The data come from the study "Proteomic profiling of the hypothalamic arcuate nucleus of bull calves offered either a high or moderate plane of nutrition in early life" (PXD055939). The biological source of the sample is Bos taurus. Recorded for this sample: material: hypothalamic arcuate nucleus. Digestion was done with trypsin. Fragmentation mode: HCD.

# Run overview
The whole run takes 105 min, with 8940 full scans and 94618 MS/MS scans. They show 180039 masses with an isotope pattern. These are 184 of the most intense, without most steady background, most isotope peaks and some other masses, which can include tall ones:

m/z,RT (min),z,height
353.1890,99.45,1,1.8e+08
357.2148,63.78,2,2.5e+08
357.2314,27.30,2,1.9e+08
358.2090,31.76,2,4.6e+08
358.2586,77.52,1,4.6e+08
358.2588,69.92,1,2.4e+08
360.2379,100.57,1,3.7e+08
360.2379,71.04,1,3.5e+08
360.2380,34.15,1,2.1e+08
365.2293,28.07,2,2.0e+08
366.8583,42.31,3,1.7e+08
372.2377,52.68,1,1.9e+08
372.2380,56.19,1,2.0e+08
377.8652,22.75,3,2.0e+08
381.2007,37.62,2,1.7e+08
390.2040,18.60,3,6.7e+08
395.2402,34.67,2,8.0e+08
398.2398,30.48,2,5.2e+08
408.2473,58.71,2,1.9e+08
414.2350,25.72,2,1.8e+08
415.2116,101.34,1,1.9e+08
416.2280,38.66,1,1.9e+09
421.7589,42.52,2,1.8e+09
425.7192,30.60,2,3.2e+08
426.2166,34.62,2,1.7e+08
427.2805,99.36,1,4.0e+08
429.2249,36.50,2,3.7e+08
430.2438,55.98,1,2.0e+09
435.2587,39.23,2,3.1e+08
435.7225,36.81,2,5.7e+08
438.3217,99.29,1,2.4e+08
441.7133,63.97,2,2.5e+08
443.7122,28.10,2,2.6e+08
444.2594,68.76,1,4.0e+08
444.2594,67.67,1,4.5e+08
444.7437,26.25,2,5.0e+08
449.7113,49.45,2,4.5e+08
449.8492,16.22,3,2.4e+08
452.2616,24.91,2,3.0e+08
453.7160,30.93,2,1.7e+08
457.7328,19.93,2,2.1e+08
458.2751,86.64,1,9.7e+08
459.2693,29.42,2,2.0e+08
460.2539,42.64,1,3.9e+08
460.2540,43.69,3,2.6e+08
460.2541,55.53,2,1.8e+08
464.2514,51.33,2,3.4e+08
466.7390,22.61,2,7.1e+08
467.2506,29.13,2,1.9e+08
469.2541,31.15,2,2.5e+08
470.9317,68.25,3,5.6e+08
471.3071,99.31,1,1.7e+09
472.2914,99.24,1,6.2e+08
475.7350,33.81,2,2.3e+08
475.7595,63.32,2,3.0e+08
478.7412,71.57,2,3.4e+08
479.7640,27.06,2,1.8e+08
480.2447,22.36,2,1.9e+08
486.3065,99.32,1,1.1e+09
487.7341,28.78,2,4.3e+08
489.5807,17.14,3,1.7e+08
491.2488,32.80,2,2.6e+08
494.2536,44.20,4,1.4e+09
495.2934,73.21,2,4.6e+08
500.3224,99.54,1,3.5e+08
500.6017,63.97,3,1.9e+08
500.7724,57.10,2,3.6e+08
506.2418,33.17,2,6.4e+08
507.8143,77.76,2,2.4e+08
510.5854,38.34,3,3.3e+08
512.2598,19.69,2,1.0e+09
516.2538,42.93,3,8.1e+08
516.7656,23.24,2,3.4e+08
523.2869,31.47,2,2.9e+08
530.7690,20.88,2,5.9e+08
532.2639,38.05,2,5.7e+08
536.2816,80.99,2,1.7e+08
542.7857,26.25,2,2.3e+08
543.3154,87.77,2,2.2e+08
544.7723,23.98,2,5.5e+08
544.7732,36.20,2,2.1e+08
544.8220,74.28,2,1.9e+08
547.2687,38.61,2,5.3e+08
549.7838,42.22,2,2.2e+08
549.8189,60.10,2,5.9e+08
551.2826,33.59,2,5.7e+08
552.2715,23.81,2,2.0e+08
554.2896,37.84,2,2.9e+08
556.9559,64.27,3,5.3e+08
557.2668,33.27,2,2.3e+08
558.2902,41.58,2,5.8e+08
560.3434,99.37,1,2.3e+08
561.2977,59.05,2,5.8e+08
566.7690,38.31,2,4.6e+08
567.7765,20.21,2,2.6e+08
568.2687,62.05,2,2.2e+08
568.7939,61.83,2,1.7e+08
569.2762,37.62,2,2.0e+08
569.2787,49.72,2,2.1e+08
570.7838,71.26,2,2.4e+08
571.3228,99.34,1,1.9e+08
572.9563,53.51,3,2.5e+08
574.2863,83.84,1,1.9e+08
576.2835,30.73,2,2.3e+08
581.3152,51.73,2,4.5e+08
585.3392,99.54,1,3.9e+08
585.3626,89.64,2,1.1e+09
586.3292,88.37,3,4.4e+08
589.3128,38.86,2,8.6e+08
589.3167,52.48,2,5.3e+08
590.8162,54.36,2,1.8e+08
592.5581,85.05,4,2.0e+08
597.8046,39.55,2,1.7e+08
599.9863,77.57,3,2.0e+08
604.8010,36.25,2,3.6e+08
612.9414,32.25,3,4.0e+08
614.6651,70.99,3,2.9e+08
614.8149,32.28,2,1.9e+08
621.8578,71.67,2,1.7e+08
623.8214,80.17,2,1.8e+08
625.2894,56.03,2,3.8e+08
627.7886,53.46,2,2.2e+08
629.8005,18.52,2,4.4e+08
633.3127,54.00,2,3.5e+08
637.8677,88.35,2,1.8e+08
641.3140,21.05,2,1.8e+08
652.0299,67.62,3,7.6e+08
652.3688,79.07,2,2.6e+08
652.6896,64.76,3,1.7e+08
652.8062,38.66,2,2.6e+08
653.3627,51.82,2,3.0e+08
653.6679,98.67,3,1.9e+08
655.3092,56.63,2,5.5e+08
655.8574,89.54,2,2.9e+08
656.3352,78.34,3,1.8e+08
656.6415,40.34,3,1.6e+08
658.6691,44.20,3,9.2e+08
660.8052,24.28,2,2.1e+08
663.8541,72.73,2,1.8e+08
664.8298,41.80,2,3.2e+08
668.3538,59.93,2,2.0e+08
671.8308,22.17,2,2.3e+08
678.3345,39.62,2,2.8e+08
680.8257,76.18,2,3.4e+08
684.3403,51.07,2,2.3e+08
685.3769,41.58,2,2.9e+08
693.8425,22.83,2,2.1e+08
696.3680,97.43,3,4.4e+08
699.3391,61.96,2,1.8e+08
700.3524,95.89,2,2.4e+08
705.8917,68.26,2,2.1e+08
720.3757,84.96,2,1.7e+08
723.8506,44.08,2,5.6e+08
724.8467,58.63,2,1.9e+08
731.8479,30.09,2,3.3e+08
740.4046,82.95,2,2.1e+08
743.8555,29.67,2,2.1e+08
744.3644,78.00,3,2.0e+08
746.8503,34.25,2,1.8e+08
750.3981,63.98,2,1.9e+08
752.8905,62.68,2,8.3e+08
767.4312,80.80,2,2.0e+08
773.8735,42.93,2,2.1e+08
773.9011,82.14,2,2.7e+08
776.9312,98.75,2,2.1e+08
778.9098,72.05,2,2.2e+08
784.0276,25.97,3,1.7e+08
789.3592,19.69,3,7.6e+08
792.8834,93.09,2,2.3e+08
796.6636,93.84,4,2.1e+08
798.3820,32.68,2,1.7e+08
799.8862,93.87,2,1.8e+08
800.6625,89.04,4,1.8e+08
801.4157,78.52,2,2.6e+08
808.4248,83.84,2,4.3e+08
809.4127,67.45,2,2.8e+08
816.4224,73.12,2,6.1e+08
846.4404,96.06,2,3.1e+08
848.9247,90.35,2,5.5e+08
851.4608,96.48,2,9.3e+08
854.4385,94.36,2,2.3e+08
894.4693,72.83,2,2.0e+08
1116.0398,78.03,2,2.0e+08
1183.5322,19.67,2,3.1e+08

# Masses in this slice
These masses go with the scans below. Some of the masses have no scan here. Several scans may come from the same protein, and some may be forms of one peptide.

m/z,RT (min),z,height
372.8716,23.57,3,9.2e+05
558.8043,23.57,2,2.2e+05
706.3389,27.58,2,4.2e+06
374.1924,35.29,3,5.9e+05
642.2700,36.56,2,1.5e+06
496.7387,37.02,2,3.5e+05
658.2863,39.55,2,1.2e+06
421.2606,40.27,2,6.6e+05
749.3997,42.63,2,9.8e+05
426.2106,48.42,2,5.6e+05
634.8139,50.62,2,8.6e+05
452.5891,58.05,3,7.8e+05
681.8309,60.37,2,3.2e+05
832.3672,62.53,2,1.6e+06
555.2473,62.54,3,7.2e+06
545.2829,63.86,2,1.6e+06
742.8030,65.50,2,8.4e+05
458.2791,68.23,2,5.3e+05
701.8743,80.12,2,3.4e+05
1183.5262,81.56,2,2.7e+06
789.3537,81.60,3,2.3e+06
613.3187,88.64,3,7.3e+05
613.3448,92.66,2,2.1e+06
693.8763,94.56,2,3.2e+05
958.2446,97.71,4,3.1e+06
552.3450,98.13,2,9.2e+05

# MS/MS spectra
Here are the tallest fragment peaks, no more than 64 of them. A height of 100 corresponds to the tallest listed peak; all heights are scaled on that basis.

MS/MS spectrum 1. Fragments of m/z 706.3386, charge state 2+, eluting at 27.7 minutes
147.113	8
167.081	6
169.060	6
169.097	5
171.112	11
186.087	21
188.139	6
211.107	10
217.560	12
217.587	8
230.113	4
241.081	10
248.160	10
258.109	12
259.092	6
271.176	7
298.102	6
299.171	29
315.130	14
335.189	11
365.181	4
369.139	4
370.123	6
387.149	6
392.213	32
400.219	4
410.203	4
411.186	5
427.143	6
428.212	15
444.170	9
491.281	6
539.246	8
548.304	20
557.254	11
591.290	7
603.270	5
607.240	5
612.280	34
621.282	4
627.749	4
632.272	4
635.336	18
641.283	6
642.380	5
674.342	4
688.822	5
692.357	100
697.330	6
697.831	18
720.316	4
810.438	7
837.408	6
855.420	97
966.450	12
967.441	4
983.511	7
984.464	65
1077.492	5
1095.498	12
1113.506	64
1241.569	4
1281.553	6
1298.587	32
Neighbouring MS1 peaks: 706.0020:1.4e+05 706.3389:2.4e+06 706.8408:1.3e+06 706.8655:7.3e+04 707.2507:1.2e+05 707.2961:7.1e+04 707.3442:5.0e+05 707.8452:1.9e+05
Ranked matches:
1. IGQEEYGSGVGSTK (secure)
Protein: Interferon-induced, double-stranded RNA-activated protein kinase (EIF2AK2, F6Q5B6)
Fragment matches:
y1 147.113
b2 171.112
GQ internal 186.087
QE-CO internal 230.113
EE-H2O internal 241.081
y2 248.160
QE internal 258.109
EE internal 259.092
a3 271.176
b3 299.171
GQE internal 315.130
y3 335.189
QEE-H2O internal 369.139
QEE internal 387.149
y4 392.213
a4 400.219
b4-H2O 410.203
b4-NH3 411.186
b4 428.212
GQEE internal 444.170
y5 491.281
b5-H2O 539.246
y6 548.304
b5 557.254
y12-H2O++ 612.280
y12++ 621.282
y7 635.336
y13-NH3++ 641.283
y8-H2O 674.342
y8 692.357
p-H2O++ 697.330
p-NH3++ 697.831
b6 720.316
y9-H2O 837.408
y9 855.420
y10-H2O 966.450
y10-NH3 967.441
y10 984.464
b11 1077.492
y11-H2O 1095.498
y11 1113.506
y12 1241.569
y13-NH3 1281.553
y13 1298.587

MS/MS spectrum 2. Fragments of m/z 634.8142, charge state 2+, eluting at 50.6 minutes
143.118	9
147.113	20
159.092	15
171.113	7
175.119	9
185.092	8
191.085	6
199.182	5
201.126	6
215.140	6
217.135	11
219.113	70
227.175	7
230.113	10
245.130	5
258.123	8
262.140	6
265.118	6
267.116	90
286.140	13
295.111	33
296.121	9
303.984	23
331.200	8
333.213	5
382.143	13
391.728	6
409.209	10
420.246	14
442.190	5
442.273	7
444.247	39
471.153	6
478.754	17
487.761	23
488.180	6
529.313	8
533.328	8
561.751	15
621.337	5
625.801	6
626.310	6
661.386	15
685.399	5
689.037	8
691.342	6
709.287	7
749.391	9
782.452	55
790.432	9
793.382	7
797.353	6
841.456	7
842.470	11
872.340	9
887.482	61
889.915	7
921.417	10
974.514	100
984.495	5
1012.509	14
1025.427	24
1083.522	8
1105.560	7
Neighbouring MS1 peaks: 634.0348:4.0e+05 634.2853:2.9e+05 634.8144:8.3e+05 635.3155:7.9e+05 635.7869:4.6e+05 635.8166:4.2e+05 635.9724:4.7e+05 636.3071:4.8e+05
Ranked matches:
1. YMSPEQLSSVK (secure)
Protein: Interferon-induced, double-stranded RNA-activated protein kinase (EIF2AK2, F6Q5B6)
Fragment matches:
y1 147.113
SP internal 185.092
LS internal 201.126
a2 267.116
b2 295.111
y6++ 331.200
y3 333.213
b3 382.143
y4 420.246
SPEQ internal 442.190
y8++ 444.247
y9-H2O++ 478.754
y9++ 487.761
y5 533.328
p-H2O++ 625.801
y6 661.386
y7 790.432
y8 887.482
y9 974.514
y10 1105.560

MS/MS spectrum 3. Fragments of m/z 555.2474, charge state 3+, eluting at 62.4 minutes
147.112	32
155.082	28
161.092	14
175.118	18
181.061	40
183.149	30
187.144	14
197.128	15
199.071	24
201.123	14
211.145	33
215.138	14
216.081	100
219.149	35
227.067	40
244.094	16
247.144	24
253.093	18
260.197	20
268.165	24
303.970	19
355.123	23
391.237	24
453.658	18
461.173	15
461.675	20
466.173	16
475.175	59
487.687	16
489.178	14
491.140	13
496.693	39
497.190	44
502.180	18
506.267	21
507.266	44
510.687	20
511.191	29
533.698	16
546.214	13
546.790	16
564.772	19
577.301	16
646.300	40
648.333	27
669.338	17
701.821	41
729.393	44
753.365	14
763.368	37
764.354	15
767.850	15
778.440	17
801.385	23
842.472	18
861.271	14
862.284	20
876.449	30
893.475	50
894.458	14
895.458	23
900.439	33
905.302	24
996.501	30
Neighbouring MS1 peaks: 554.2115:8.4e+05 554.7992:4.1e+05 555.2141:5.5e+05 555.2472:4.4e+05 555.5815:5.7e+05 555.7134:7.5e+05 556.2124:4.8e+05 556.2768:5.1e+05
Ranked matches:
1. EDQYDHLDAADMLK (secure)
Protein: Heat shock 70 kDa protein 4 (HSPA4, E1BBY7)
Fragment matches:
y1 147.112
b2-H2O 227.067
y2 260.197
b3-H2O 355.123
y3 391.237
y4 506.267
y9++ 507.266
y10++ 564.772
y5 577.301
y11++ 646.300
y6 648.333
y12-NH3++ 701.821
y7 763.368
y13++ 767.850
y8 876.449

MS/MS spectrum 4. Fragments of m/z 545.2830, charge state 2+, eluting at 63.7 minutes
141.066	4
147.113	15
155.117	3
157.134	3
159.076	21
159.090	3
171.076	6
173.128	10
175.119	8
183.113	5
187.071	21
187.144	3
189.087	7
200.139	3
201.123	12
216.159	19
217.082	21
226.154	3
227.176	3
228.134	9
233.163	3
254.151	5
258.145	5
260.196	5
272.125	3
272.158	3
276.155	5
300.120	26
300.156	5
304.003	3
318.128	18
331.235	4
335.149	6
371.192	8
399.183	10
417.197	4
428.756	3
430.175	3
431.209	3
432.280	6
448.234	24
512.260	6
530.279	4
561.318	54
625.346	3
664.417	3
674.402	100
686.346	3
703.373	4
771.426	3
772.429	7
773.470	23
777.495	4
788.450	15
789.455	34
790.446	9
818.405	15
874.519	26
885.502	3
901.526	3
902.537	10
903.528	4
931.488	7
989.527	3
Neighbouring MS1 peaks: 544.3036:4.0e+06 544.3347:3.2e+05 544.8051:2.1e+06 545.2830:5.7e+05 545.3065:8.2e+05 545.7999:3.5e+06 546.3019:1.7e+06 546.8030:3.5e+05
Ranked matches:
1. GTLDQWIEK (probable)
Protein: Interferon-induced, double-stranded RNA-activated protein kinase (EIF2AK2, F6Q5B6)
Fragment matches:
b2-H2O 141.066
y1 147.113
b2 159.076
Imm-W 159.090
b3-H2O 254.151
y2-H2O 258.145
b3 272.158
y2 276.155
y5-NH3 686.346
y5 703.373
y6 818.405
y7 931.488
Probable co-eluting peptide: TDTVLILC(cam)R [z=2] - y1 175.119, b2 217.082, b3 318.128, y2 335.149, b4 417.197, y3 448.234, b5 530.279, y4 561.318, y5 674.402, y6 773.470, y7 874.519

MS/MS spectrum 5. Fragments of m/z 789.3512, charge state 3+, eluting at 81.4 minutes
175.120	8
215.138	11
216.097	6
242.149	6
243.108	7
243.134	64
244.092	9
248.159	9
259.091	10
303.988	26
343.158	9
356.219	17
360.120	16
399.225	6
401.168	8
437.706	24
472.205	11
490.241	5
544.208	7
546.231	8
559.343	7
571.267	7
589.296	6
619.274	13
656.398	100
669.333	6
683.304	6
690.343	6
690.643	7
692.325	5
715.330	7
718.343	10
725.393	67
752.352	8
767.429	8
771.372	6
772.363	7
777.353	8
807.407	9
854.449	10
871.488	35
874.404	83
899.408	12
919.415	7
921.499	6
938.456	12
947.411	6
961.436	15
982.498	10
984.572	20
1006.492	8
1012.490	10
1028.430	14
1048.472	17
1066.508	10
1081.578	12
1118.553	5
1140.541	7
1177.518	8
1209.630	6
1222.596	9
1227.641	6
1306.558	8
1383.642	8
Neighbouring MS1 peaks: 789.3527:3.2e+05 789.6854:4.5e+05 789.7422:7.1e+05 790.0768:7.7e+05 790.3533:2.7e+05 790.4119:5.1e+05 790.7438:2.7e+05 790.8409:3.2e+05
Ranked matches:
1. AAEEAFVNDIEESSPGTEWER (secure)
Protein: Clathrin light chain A (CLTA, P04973)
Fragment matches:
y1 175.120
b4 401.168
y7++ 437.706
b5 472.205
y3 490.241
b6 619.274
a7 690.343
b7 718.343
y6 777.353
y7 874.404
a9 919.415
b9 947.411
y8 961.436
y9 1048.472
y10 1177.518
y11 1306.558

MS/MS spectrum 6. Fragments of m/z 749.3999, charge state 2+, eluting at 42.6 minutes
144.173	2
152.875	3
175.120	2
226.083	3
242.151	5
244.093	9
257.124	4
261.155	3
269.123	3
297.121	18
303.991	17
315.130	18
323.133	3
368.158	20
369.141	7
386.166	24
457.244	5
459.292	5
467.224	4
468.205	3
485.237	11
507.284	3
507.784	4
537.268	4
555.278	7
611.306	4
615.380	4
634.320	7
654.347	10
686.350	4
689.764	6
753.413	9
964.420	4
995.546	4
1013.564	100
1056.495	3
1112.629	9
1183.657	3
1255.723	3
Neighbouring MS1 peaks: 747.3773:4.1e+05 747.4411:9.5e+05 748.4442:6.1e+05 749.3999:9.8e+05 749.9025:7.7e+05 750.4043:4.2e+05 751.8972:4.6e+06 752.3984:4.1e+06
Ranked matches:
1. ENAAVPATEGVVVNK (secure)
Protein: TSC22 domain family member 1 (TSC22D1, F1N4X3)
Fragment matches:
b2-H2O 226.083
AAV internal 242.151
b2 244.093
NAA internal 257.124
y2 261.155
b3-H2O 297.121
b3 315.130
b4-H2O 368.158
b4-NH3 369.141
b4 386.166
y4 459.292
b5-H2O 467.224
b5-NH3 468.205
b5 485.237
y10++ 507.284
PATEGV internal 555.278
y6 615.380
y10-H2O 995.546
y10 1013.564
y11 1112.629
y12 1183.657

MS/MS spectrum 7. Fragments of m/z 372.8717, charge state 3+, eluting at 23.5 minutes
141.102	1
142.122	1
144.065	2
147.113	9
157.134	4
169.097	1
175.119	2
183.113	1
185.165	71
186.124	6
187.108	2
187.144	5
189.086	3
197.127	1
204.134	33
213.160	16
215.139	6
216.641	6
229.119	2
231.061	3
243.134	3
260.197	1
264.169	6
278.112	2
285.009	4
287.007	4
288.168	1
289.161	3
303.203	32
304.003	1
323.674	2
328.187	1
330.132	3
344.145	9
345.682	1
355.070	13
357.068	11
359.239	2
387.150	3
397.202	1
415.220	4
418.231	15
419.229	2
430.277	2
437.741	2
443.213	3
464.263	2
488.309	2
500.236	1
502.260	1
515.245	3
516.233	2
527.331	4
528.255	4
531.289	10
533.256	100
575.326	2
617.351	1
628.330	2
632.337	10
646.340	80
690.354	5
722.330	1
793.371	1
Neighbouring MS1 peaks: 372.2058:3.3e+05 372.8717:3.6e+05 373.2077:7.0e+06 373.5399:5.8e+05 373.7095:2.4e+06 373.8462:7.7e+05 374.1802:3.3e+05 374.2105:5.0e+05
Ranked matches:
1. LEALDANSRK (probable)
Protein: Clathrin light chain A (CLTA, P04973)
Fragment matches:
y1 147.113
a2 215.139
b2 243.134
y5++ 288.168
y6++ 345.682
y8++ 437.741
y9++ 502.260
y5 575.326
y6 690.354

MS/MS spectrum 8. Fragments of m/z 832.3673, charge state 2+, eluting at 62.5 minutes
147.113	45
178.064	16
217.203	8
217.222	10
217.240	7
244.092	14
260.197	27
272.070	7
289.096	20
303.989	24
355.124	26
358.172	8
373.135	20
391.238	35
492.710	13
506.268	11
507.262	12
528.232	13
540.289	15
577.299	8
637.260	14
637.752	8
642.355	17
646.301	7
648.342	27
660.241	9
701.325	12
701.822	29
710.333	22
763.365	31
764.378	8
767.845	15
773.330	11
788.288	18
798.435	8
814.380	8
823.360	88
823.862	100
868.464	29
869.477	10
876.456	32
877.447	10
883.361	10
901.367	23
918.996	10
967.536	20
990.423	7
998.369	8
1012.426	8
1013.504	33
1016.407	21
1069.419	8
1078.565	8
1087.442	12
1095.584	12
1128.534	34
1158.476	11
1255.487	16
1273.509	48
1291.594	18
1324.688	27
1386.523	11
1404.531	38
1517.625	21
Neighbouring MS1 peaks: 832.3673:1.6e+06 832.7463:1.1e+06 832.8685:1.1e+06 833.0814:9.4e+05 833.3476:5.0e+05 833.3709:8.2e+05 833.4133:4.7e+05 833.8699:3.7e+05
The same neutral mass as scan 3, at another charge and at about the same time. Shared peaks include that scan's y4, y5, y6, y7, y8, y9++, y11++ and y13++.
Ranked matches:
1. EDQYDHLDAADMLK (secure)
Protein: Heat shock 70 kDa protein 4 (HSPA4, E1BBY7)
Fragment matches:
y1 147.113
DQ internal 244.092
y2 260.197
b3-H2O 355.124
b3 373.135
y3 391.238
y4 506.268
y9++ 507.262
y5 577.299
b11++ 637.260
y11++ 646.301
y6 648.342
y12-H2O++ 701.325
y12-NH3++ 701.822
y12++ 710.333
y7 763.365
y13++ 767.845
b6 788.288
p-H2O++ 823.360
p-NH3++ 823.862
y8 876.456
b7-H2O 883.361
b7 901.367
b8-H2O 998.369
y9 1013.504
b8 1016.407
b9-H2O 1069.419
b9 1087.442
y10 1128.534
b10 1158.476
b11-H2O 1255.487
b11 1273.509
y11 1291.594
b12-H2O 1386.523
b12 1404.531
b13 1517.625
Probable co-eluting peptide: C(cam)QNEQLQTAVTQQVSQIQQHK [z=3] - b2 289.096, y4 540.289, b5 660.241, b6 773.330, y7 868.464, y8 967.536

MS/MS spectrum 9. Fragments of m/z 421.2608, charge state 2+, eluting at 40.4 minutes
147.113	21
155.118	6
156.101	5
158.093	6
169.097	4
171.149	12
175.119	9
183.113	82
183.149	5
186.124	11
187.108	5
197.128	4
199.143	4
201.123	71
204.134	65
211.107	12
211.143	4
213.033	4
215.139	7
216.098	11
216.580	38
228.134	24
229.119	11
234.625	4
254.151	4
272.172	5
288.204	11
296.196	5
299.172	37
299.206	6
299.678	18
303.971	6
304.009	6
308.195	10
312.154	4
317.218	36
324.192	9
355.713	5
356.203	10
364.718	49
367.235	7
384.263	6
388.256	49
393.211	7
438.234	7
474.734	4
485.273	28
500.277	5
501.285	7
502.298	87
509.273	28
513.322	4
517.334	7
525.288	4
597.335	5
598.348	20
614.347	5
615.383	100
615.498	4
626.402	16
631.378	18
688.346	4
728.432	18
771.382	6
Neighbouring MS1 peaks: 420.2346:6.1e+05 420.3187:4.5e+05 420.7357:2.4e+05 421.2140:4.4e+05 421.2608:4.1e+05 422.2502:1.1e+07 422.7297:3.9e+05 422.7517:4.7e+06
Ranked matches: unknown

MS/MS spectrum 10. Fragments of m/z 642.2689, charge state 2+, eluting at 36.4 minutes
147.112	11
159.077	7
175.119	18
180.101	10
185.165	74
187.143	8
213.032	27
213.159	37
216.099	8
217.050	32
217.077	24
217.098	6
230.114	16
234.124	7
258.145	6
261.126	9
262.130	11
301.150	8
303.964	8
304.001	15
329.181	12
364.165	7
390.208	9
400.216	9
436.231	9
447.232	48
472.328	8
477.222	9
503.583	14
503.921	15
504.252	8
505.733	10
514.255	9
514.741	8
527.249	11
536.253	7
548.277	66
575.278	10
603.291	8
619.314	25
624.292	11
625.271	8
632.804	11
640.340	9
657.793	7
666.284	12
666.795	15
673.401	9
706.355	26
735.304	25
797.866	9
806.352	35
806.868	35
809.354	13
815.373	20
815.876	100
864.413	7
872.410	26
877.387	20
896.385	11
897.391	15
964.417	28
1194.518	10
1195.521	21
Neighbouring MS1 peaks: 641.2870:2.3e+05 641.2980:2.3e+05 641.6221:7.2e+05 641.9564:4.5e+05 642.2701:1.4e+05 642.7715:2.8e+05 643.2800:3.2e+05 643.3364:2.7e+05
Ranked matches:
1. DGFSAAC(cam)GDVER (probable)
Protein: Interferon-induced, double-stranded RNA-activated protein kinase (EIF2AK2, F6Q5B6)
Fragment matches:
y1 175.119
y5 575.278
y6 735.304
y7 806.352
y8 877.387
y9 964.417

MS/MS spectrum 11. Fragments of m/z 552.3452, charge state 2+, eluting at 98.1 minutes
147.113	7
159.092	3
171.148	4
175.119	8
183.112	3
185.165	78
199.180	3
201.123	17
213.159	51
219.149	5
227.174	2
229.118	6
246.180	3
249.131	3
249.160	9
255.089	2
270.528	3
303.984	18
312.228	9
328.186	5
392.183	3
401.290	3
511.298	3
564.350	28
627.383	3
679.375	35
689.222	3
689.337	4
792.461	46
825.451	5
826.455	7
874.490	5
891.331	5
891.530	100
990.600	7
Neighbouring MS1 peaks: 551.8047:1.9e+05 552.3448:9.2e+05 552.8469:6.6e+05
Ranked matches:
1. LVVLDYIIR (secure)
Protein: Phosphatidylinositol 4-kinase type 2 (PI4K2A, A6QLN5)
Fragment matches:
y1 175.119
a2 185.165
II-CO internal 199.180
LD-CO internal 201.123
b2 213.159
II internal 227.174
LD internal 229.118
b3 312.228
VLD internal 328.186
LDY internal 392.183
y3 401.290
y4 564.350
y5 679.375
y6 792.461
y7 891.530
y8 990.600

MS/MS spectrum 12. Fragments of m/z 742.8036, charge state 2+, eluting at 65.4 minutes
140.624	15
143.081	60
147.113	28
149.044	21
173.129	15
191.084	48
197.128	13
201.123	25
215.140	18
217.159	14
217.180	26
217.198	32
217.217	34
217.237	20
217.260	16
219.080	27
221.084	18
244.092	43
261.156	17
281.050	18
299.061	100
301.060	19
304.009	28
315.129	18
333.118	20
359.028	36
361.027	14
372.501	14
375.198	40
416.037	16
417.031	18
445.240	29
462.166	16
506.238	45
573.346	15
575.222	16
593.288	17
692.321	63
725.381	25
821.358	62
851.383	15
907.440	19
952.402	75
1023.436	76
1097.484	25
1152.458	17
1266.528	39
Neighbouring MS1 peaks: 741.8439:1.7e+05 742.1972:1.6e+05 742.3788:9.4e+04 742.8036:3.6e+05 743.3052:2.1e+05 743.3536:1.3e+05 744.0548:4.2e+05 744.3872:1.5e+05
Ranked matches:
1. SMNEAMEWMNNK (secure)
Protein: Heat shock 70 kDa protein 4 (HSPA4, E1BBY7)
Fragment matches:
y1 147.113
a2 191.084
b2 219.080
NE internal 244.092
y2 261.156
NEA internal 315.129
b3 333.118
y3 375.198
b4 462.166
y4 506.238
y5 692.321
y6 821.358
y7 952.402
y8 1023.436
y10 1266.528

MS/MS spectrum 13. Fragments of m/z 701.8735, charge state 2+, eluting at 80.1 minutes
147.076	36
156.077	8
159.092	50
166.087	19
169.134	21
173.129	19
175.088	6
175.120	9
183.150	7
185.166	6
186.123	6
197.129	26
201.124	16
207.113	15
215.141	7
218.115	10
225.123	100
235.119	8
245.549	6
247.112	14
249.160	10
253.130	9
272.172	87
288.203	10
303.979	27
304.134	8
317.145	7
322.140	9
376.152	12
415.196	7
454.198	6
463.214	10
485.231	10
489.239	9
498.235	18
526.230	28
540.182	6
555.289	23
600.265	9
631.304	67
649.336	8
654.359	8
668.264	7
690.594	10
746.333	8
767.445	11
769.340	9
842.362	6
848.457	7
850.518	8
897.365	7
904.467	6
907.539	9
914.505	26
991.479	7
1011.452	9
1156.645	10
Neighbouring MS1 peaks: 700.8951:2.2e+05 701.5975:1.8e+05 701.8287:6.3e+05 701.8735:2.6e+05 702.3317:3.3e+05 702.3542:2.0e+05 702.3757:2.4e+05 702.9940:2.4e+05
Ranked matches:
1. VM(ox)EIFLVPADPR (secure)
Protein: Ubiquitin carboxyl-terminal hydrolase 4 (USP4, A6QR55)
Fragment matches:
y1 175.120
b2 247.112
y2 272.172
b3 376.152
b4 489.239
y5 555.289
y6 654.359
y7 767.445
b7 848.457
y8 914.505
y10 1156.645

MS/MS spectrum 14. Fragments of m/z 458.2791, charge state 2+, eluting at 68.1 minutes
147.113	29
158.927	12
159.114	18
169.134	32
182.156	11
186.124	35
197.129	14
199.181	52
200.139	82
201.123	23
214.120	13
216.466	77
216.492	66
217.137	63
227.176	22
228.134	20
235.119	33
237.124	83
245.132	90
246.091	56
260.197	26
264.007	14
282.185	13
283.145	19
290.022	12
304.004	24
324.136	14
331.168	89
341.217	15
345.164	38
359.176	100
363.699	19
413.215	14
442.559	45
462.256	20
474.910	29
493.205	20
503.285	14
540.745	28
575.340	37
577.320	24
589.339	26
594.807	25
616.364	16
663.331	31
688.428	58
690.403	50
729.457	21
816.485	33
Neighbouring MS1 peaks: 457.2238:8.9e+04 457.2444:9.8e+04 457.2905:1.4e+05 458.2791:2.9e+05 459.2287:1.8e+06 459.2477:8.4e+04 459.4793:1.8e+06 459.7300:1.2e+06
Ranked matches:
1. NLLISDLK (probable)
Protein: Nucleolar protein 4 (NOL4, G3N0K6)
Fragment matches:
y1 147.113
a2 200.139
b2 228.134
y2 260.197
b3 341.217
y4 462.256
y5 575.340
y6 688.428

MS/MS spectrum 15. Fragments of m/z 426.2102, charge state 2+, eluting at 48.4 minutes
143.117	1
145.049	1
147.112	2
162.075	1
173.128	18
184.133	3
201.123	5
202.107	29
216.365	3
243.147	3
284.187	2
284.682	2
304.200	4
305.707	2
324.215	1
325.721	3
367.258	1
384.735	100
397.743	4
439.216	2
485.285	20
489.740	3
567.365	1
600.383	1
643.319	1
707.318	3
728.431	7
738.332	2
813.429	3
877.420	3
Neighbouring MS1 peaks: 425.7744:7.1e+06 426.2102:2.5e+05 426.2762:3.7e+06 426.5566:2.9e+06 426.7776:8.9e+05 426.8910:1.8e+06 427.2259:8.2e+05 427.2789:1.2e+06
Ranked matches:
1. LDVFDDK (probable)
Protein: Interferon-induced, double-stranded RNA-activated protein kinase (EIF2AK2, F6Q5B6)
Fragment matches:
y1 147.112
a2 201.123
y6 738.332

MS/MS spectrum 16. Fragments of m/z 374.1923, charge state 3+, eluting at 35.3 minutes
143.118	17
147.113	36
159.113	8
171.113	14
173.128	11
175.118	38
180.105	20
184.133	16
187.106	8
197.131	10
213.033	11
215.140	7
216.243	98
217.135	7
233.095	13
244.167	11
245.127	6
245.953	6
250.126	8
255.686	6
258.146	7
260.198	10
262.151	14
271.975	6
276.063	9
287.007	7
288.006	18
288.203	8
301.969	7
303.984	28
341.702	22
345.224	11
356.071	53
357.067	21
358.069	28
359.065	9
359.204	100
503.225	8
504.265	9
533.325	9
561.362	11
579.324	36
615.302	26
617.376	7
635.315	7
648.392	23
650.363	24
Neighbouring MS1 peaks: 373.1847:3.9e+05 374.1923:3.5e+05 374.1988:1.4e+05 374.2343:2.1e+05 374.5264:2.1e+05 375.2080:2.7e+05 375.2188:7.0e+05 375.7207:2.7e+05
Ranked matches:
1. KLEDEFPSR (probable)
Protein: Selenoprotein W (SELENOW, A0AAA9SQR2)
Fragment matches:
y1 175.118
y3++ 180.105
y2-NH3 245.127
y2 262.151
y3 359.204
b5 615.302
y5 635.315

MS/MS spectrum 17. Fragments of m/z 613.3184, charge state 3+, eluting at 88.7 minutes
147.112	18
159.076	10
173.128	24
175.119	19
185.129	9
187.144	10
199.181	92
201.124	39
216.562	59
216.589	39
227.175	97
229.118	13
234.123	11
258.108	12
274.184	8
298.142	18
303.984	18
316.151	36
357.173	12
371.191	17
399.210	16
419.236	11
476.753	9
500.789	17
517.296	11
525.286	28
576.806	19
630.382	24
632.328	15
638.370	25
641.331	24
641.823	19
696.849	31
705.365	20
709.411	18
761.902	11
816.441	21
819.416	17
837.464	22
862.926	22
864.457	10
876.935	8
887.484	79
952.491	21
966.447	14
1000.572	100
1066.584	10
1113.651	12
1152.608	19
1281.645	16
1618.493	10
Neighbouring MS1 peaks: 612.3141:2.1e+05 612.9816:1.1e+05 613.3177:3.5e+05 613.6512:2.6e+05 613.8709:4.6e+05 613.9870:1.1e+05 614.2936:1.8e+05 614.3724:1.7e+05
Ranked matches:
1. LSDLQESLDQALNHVR (secure)
Protein: Laminin subunit alpha-4 (LAMA4, A0A3Q1N9E9)
Fragment matches:
a2 173.128
y1 175.119
b2 201.124
y2 274.184
b3-H2O 298.142
b3 316.151
DLQ internal 357.173
LQE internal 371.191
y7++ 419.236
y8++ 476.753
y4 525.286
y10++ 576.806
y11-H2O++ 632.328
y5 638.370
y11++ 641.331
y12-NH3++ 696.849
y12++ 705.365
y6 709.411
y13++ 761.902
y14++ 819.416
y7 837.464
y15++ 862.926
y8 952.491
y10 1152.608
y11 1281.645

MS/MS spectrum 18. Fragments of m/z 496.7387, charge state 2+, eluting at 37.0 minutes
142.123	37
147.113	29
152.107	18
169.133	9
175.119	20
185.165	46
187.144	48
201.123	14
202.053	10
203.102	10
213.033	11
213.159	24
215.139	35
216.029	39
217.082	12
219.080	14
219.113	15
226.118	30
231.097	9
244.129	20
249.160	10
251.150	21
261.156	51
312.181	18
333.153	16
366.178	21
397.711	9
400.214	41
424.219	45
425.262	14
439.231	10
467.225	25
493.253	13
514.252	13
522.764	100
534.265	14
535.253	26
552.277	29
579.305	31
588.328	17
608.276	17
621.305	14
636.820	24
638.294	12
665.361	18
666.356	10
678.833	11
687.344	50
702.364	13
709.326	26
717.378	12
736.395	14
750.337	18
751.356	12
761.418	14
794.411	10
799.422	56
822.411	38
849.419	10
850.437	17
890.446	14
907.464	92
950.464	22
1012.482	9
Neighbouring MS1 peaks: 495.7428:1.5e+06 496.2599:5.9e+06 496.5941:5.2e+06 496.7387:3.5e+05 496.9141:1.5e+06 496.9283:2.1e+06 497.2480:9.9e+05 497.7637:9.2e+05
Ranked matches: unidentified
Seems to contain ions of: LTDIHGNALQYNK [z=3] - y1 147.113, b2 215.139, y2 261.156, y3 424.219, y4 552.277, y5 665.361, y6 736.395, b8 822.411, y7 850.437, y8 907.464

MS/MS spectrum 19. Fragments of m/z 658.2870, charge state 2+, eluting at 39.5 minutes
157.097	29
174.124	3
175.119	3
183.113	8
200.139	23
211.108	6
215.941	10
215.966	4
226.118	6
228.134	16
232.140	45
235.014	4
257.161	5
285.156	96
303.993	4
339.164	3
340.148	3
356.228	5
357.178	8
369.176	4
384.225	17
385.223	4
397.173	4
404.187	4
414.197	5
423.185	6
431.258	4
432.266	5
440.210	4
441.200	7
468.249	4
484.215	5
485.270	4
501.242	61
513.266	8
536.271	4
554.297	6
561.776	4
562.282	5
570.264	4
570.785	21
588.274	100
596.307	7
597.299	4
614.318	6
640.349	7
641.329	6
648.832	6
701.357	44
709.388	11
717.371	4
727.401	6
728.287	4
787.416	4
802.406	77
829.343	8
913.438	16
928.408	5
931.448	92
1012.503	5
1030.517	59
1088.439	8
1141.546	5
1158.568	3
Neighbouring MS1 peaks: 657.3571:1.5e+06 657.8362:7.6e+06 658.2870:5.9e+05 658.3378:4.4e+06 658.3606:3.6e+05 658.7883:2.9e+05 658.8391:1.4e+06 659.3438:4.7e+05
Ranked matches:
1. NLC(cam)VTYEEC(cam)K (probable)
Protein: Interferon-induced, double-stranded RNA-activated protein kinase (EIF2AK2, F6Q5B6)
Fragment matches:
a2 200.139
b2-NH3 211.108
b2 228.134
b5-H2O 570.264
b5 588.274
y5 728.287
y6 829.343
y7 928.408
y8 1088.439
Probable co-eluting peptide: GVQVETISPGDGR [z=2] - b2 157.097, y1 175.119, y2 232.140, b3 285.156, b4 384.225, y4 404.187, y5 501.242, b5 513.266, b6 614.318, y7 701.357, b7 727.401, y8 802.406, y9 931.448, y10 1030.517, y11 1158.568

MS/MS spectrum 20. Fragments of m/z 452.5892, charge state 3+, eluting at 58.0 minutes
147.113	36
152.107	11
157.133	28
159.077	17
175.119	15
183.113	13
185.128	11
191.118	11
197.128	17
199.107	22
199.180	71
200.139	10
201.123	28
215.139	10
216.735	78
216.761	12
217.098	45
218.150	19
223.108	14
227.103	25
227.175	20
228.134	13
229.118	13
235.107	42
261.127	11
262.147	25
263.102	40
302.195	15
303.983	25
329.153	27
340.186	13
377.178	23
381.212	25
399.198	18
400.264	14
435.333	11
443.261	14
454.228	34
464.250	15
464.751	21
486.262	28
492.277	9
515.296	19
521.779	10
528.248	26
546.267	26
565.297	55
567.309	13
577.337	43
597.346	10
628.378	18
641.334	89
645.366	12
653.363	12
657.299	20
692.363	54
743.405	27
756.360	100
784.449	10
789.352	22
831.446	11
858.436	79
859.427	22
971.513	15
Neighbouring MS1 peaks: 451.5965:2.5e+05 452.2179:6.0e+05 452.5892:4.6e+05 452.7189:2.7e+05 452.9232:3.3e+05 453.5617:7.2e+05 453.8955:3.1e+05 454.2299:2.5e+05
Ranked matches:
1. LLSAIDDIDRPK (secure)
Protein: VPS50 subunit of EARP/GARPII complex (VPS50, F1ML08)
Fragment matches:
y1 147.113
a2 199.180
b2 227.175
y3 400.264
y8++ 486.262
y4 515.296
y9++ 521.779
y10++ 565.297
y5 628.378
y6 743.405
y7 858.436
y8 971.513

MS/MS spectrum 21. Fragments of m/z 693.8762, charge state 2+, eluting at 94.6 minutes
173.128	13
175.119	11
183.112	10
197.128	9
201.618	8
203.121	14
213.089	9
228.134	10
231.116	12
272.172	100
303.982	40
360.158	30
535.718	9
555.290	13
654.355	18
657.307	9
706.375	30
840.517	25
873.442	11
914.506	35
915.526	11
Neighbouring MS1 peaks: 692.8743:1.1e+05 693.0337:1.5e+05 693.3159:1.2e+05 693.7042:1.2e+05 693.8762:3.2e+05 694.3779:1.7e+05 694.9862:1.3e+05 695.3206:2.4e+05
Against scan 13, the neutral mass is about 15.99 Da lighter. Shared peaks include that scan's y1, y2, y5, y6 and y8. Shifted by that mass: scan 13's b2 to 231.116, b3 to 360.158.
Ranked matches:
1. VMEIFLVPADPR (secure)
Protein: Ubiquitin carboxyl-terminal hydrolase 4 (USP4, A6QR55)
Fragment matches:
y1 175.119
VP internal 197.128
a2 203.121
DP internal 213.089
b2 231.116
y2 272.172
b3 360.158
y5 555.290
y6 654.355
y8 914.506

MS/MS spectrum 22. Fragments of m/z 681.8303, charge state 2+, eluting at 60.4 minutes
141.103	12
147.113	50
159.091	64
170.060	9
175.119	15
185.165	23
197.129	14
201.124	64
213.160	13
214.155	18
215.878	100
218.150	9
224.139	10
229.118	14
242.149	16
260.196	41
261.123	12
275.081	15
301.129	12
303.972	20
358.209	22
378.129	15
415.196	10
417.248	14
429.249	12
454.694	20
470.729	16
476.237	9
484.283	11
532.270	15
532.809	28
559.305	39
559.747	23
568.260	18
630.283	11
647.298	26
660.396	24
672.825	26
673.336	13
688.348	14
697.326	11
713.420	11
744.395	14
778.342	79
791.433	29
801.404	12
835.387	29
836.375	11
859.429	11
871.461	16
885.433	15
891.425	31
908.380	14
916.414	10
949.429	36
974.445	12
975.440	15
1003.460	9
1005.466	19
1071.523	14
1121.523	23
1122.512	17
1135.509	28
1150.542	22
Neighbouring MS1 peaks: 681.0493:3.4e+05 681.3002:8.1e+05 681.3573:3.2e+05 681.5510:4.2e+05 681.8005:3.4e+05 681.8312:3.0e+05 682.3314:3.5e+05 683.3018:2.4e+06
Ranked matches:
1. QLFDDLSDAPNK (secure)
Protein: Sperm-associated antigen 1 (SPAG1, E1BFI8)
Fragment matches:
y1 147.113
a2 214.155
b2-H2O 224.139
b2 242.149
y3 358.209
y4 429.249
p-H2O++ 672.825
p-NH3++ 673.336
y7 744.395
y8 859.429
b8-H2O 916.414
y9 974.445
b9 1005.466
y10 1121.523

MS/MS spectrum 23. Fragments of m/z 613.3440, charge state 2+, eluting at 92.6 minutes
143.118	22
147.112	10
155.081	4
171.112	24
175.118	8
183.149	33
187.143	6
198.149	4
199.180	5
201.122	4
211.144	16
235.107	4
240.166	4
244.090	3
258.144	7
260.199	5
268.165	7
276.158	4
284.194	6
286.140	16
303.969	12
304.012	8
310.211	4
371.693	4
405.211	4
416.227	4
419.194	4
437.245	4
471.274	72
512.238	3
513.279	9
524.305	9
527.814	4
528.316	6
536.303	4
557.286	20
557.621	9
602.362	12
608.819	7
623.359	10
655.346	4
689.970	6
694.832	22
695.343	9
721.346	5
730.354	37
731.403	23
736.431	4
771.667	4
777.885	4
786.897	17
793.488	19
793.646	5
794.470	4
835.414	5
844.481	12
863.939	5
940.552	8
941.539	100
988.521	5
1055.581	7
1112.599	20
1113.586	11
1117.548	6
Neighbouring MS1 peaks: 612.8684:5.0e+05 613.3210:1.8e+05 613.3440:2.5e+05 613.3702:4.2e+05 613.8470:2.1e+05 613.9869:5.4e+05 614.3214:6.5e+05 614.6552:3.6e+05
Ranked matches:
1. IGDFGLVTYLK (secure)
Protein: Interferon-induced, double-stranded RNA-activated protein kinase (EIF2AK2, F6Q5B6)
Fragment matches:
a2 143.118
y1 147.112
b2 171.112
a3 258.144
y2 260.199
b3 286.140
y4 524.305
y7 793.488
y8 940.552
y9 1055.581
y10 1112.599

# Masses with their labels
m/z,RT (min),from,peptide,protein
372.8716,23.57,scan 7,LEALDANSRK,CLTA
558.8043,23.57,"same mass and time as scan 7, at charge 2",LEALDANSRK,CLTA
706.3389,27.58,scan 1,IGQEEYGSGVGSTK,EIF2AK2
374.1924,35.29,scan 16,KLEDEFPSR,SELENOW
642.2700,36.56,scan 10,DGFSAAC(cam)GDVER,EIF2AK2
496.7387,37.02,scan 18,not assigned,-
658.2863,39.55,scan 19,NLC(cam)VTYEEC(cam)K,EIF2AK2
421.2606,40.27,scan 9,not assigned,-
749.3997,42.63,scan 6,ENAAVPATEGVVVNK,TSC22D1
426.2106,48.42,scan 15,LDVFDDK,EIF2AK2
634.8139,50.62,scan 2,YMSPEQLSSVK,EIF2AK2
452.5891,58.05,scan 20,LLSAIDDIDRPK,VPS50
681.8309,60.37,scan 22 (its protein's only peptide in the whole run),QLFDDLSDAPNK,SPAG1 (rests on one peptide)
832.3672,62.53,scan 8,EDQYDHLDAADMLK,HSPA4
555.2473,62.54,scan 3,EDQYDHLDAADMLK,HSPA4
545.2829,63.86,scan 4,GTLDQWIEK,EIF2AK2
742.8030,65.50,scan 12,SMNEAMEWMNNK,HSPA4
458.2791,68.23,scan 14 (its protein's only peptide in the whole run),NLLISDLK,NOL4 (rests on one peptide)
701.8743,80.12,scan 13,VM(ox)EIFLVPADPR,USP4
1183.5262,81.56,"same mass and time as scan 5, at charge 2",AAEEAFVNDIEESSPGTEWER,CLTA
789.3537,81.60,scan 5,AAEEAFVNDIEESSPGTEWER,CLTA
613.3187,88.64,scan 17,LSDLQESLDQALNHVR,LAMA4
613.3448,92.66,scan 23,IGDFGLVTYLK,EIF2AK2
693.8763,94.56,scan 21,VMEIFLVPADPR,USP4
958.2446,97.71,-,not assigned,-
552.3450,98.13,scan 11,LVVLDYIIR,PI4K2A

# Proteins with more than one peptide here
- Scans 1, 2, 4, 10, 15, 19 and 23: 7 peptides of Interferon-induced, double-stranded RNA-activated protein kinase (EIF2AK2, F6Q5B6). These scans cover residues 113-122, 137-150, 172-183, 359-367, 417-427, 441-451 and 491-497 of its 538 residues.
- Scans 3, 8 and 12: 2 peptides of Heat shock 70 kDa protein 4 (HSPA4, E1BBY7). These scans cover residues 720-733 and 737-748 of its 840 residues.
- Scans 5 and 7: 2 peptides of Clathrin light chain A (CLTA, P04973). These scans cover residues 116-125 and 188-208 of its 243 residues.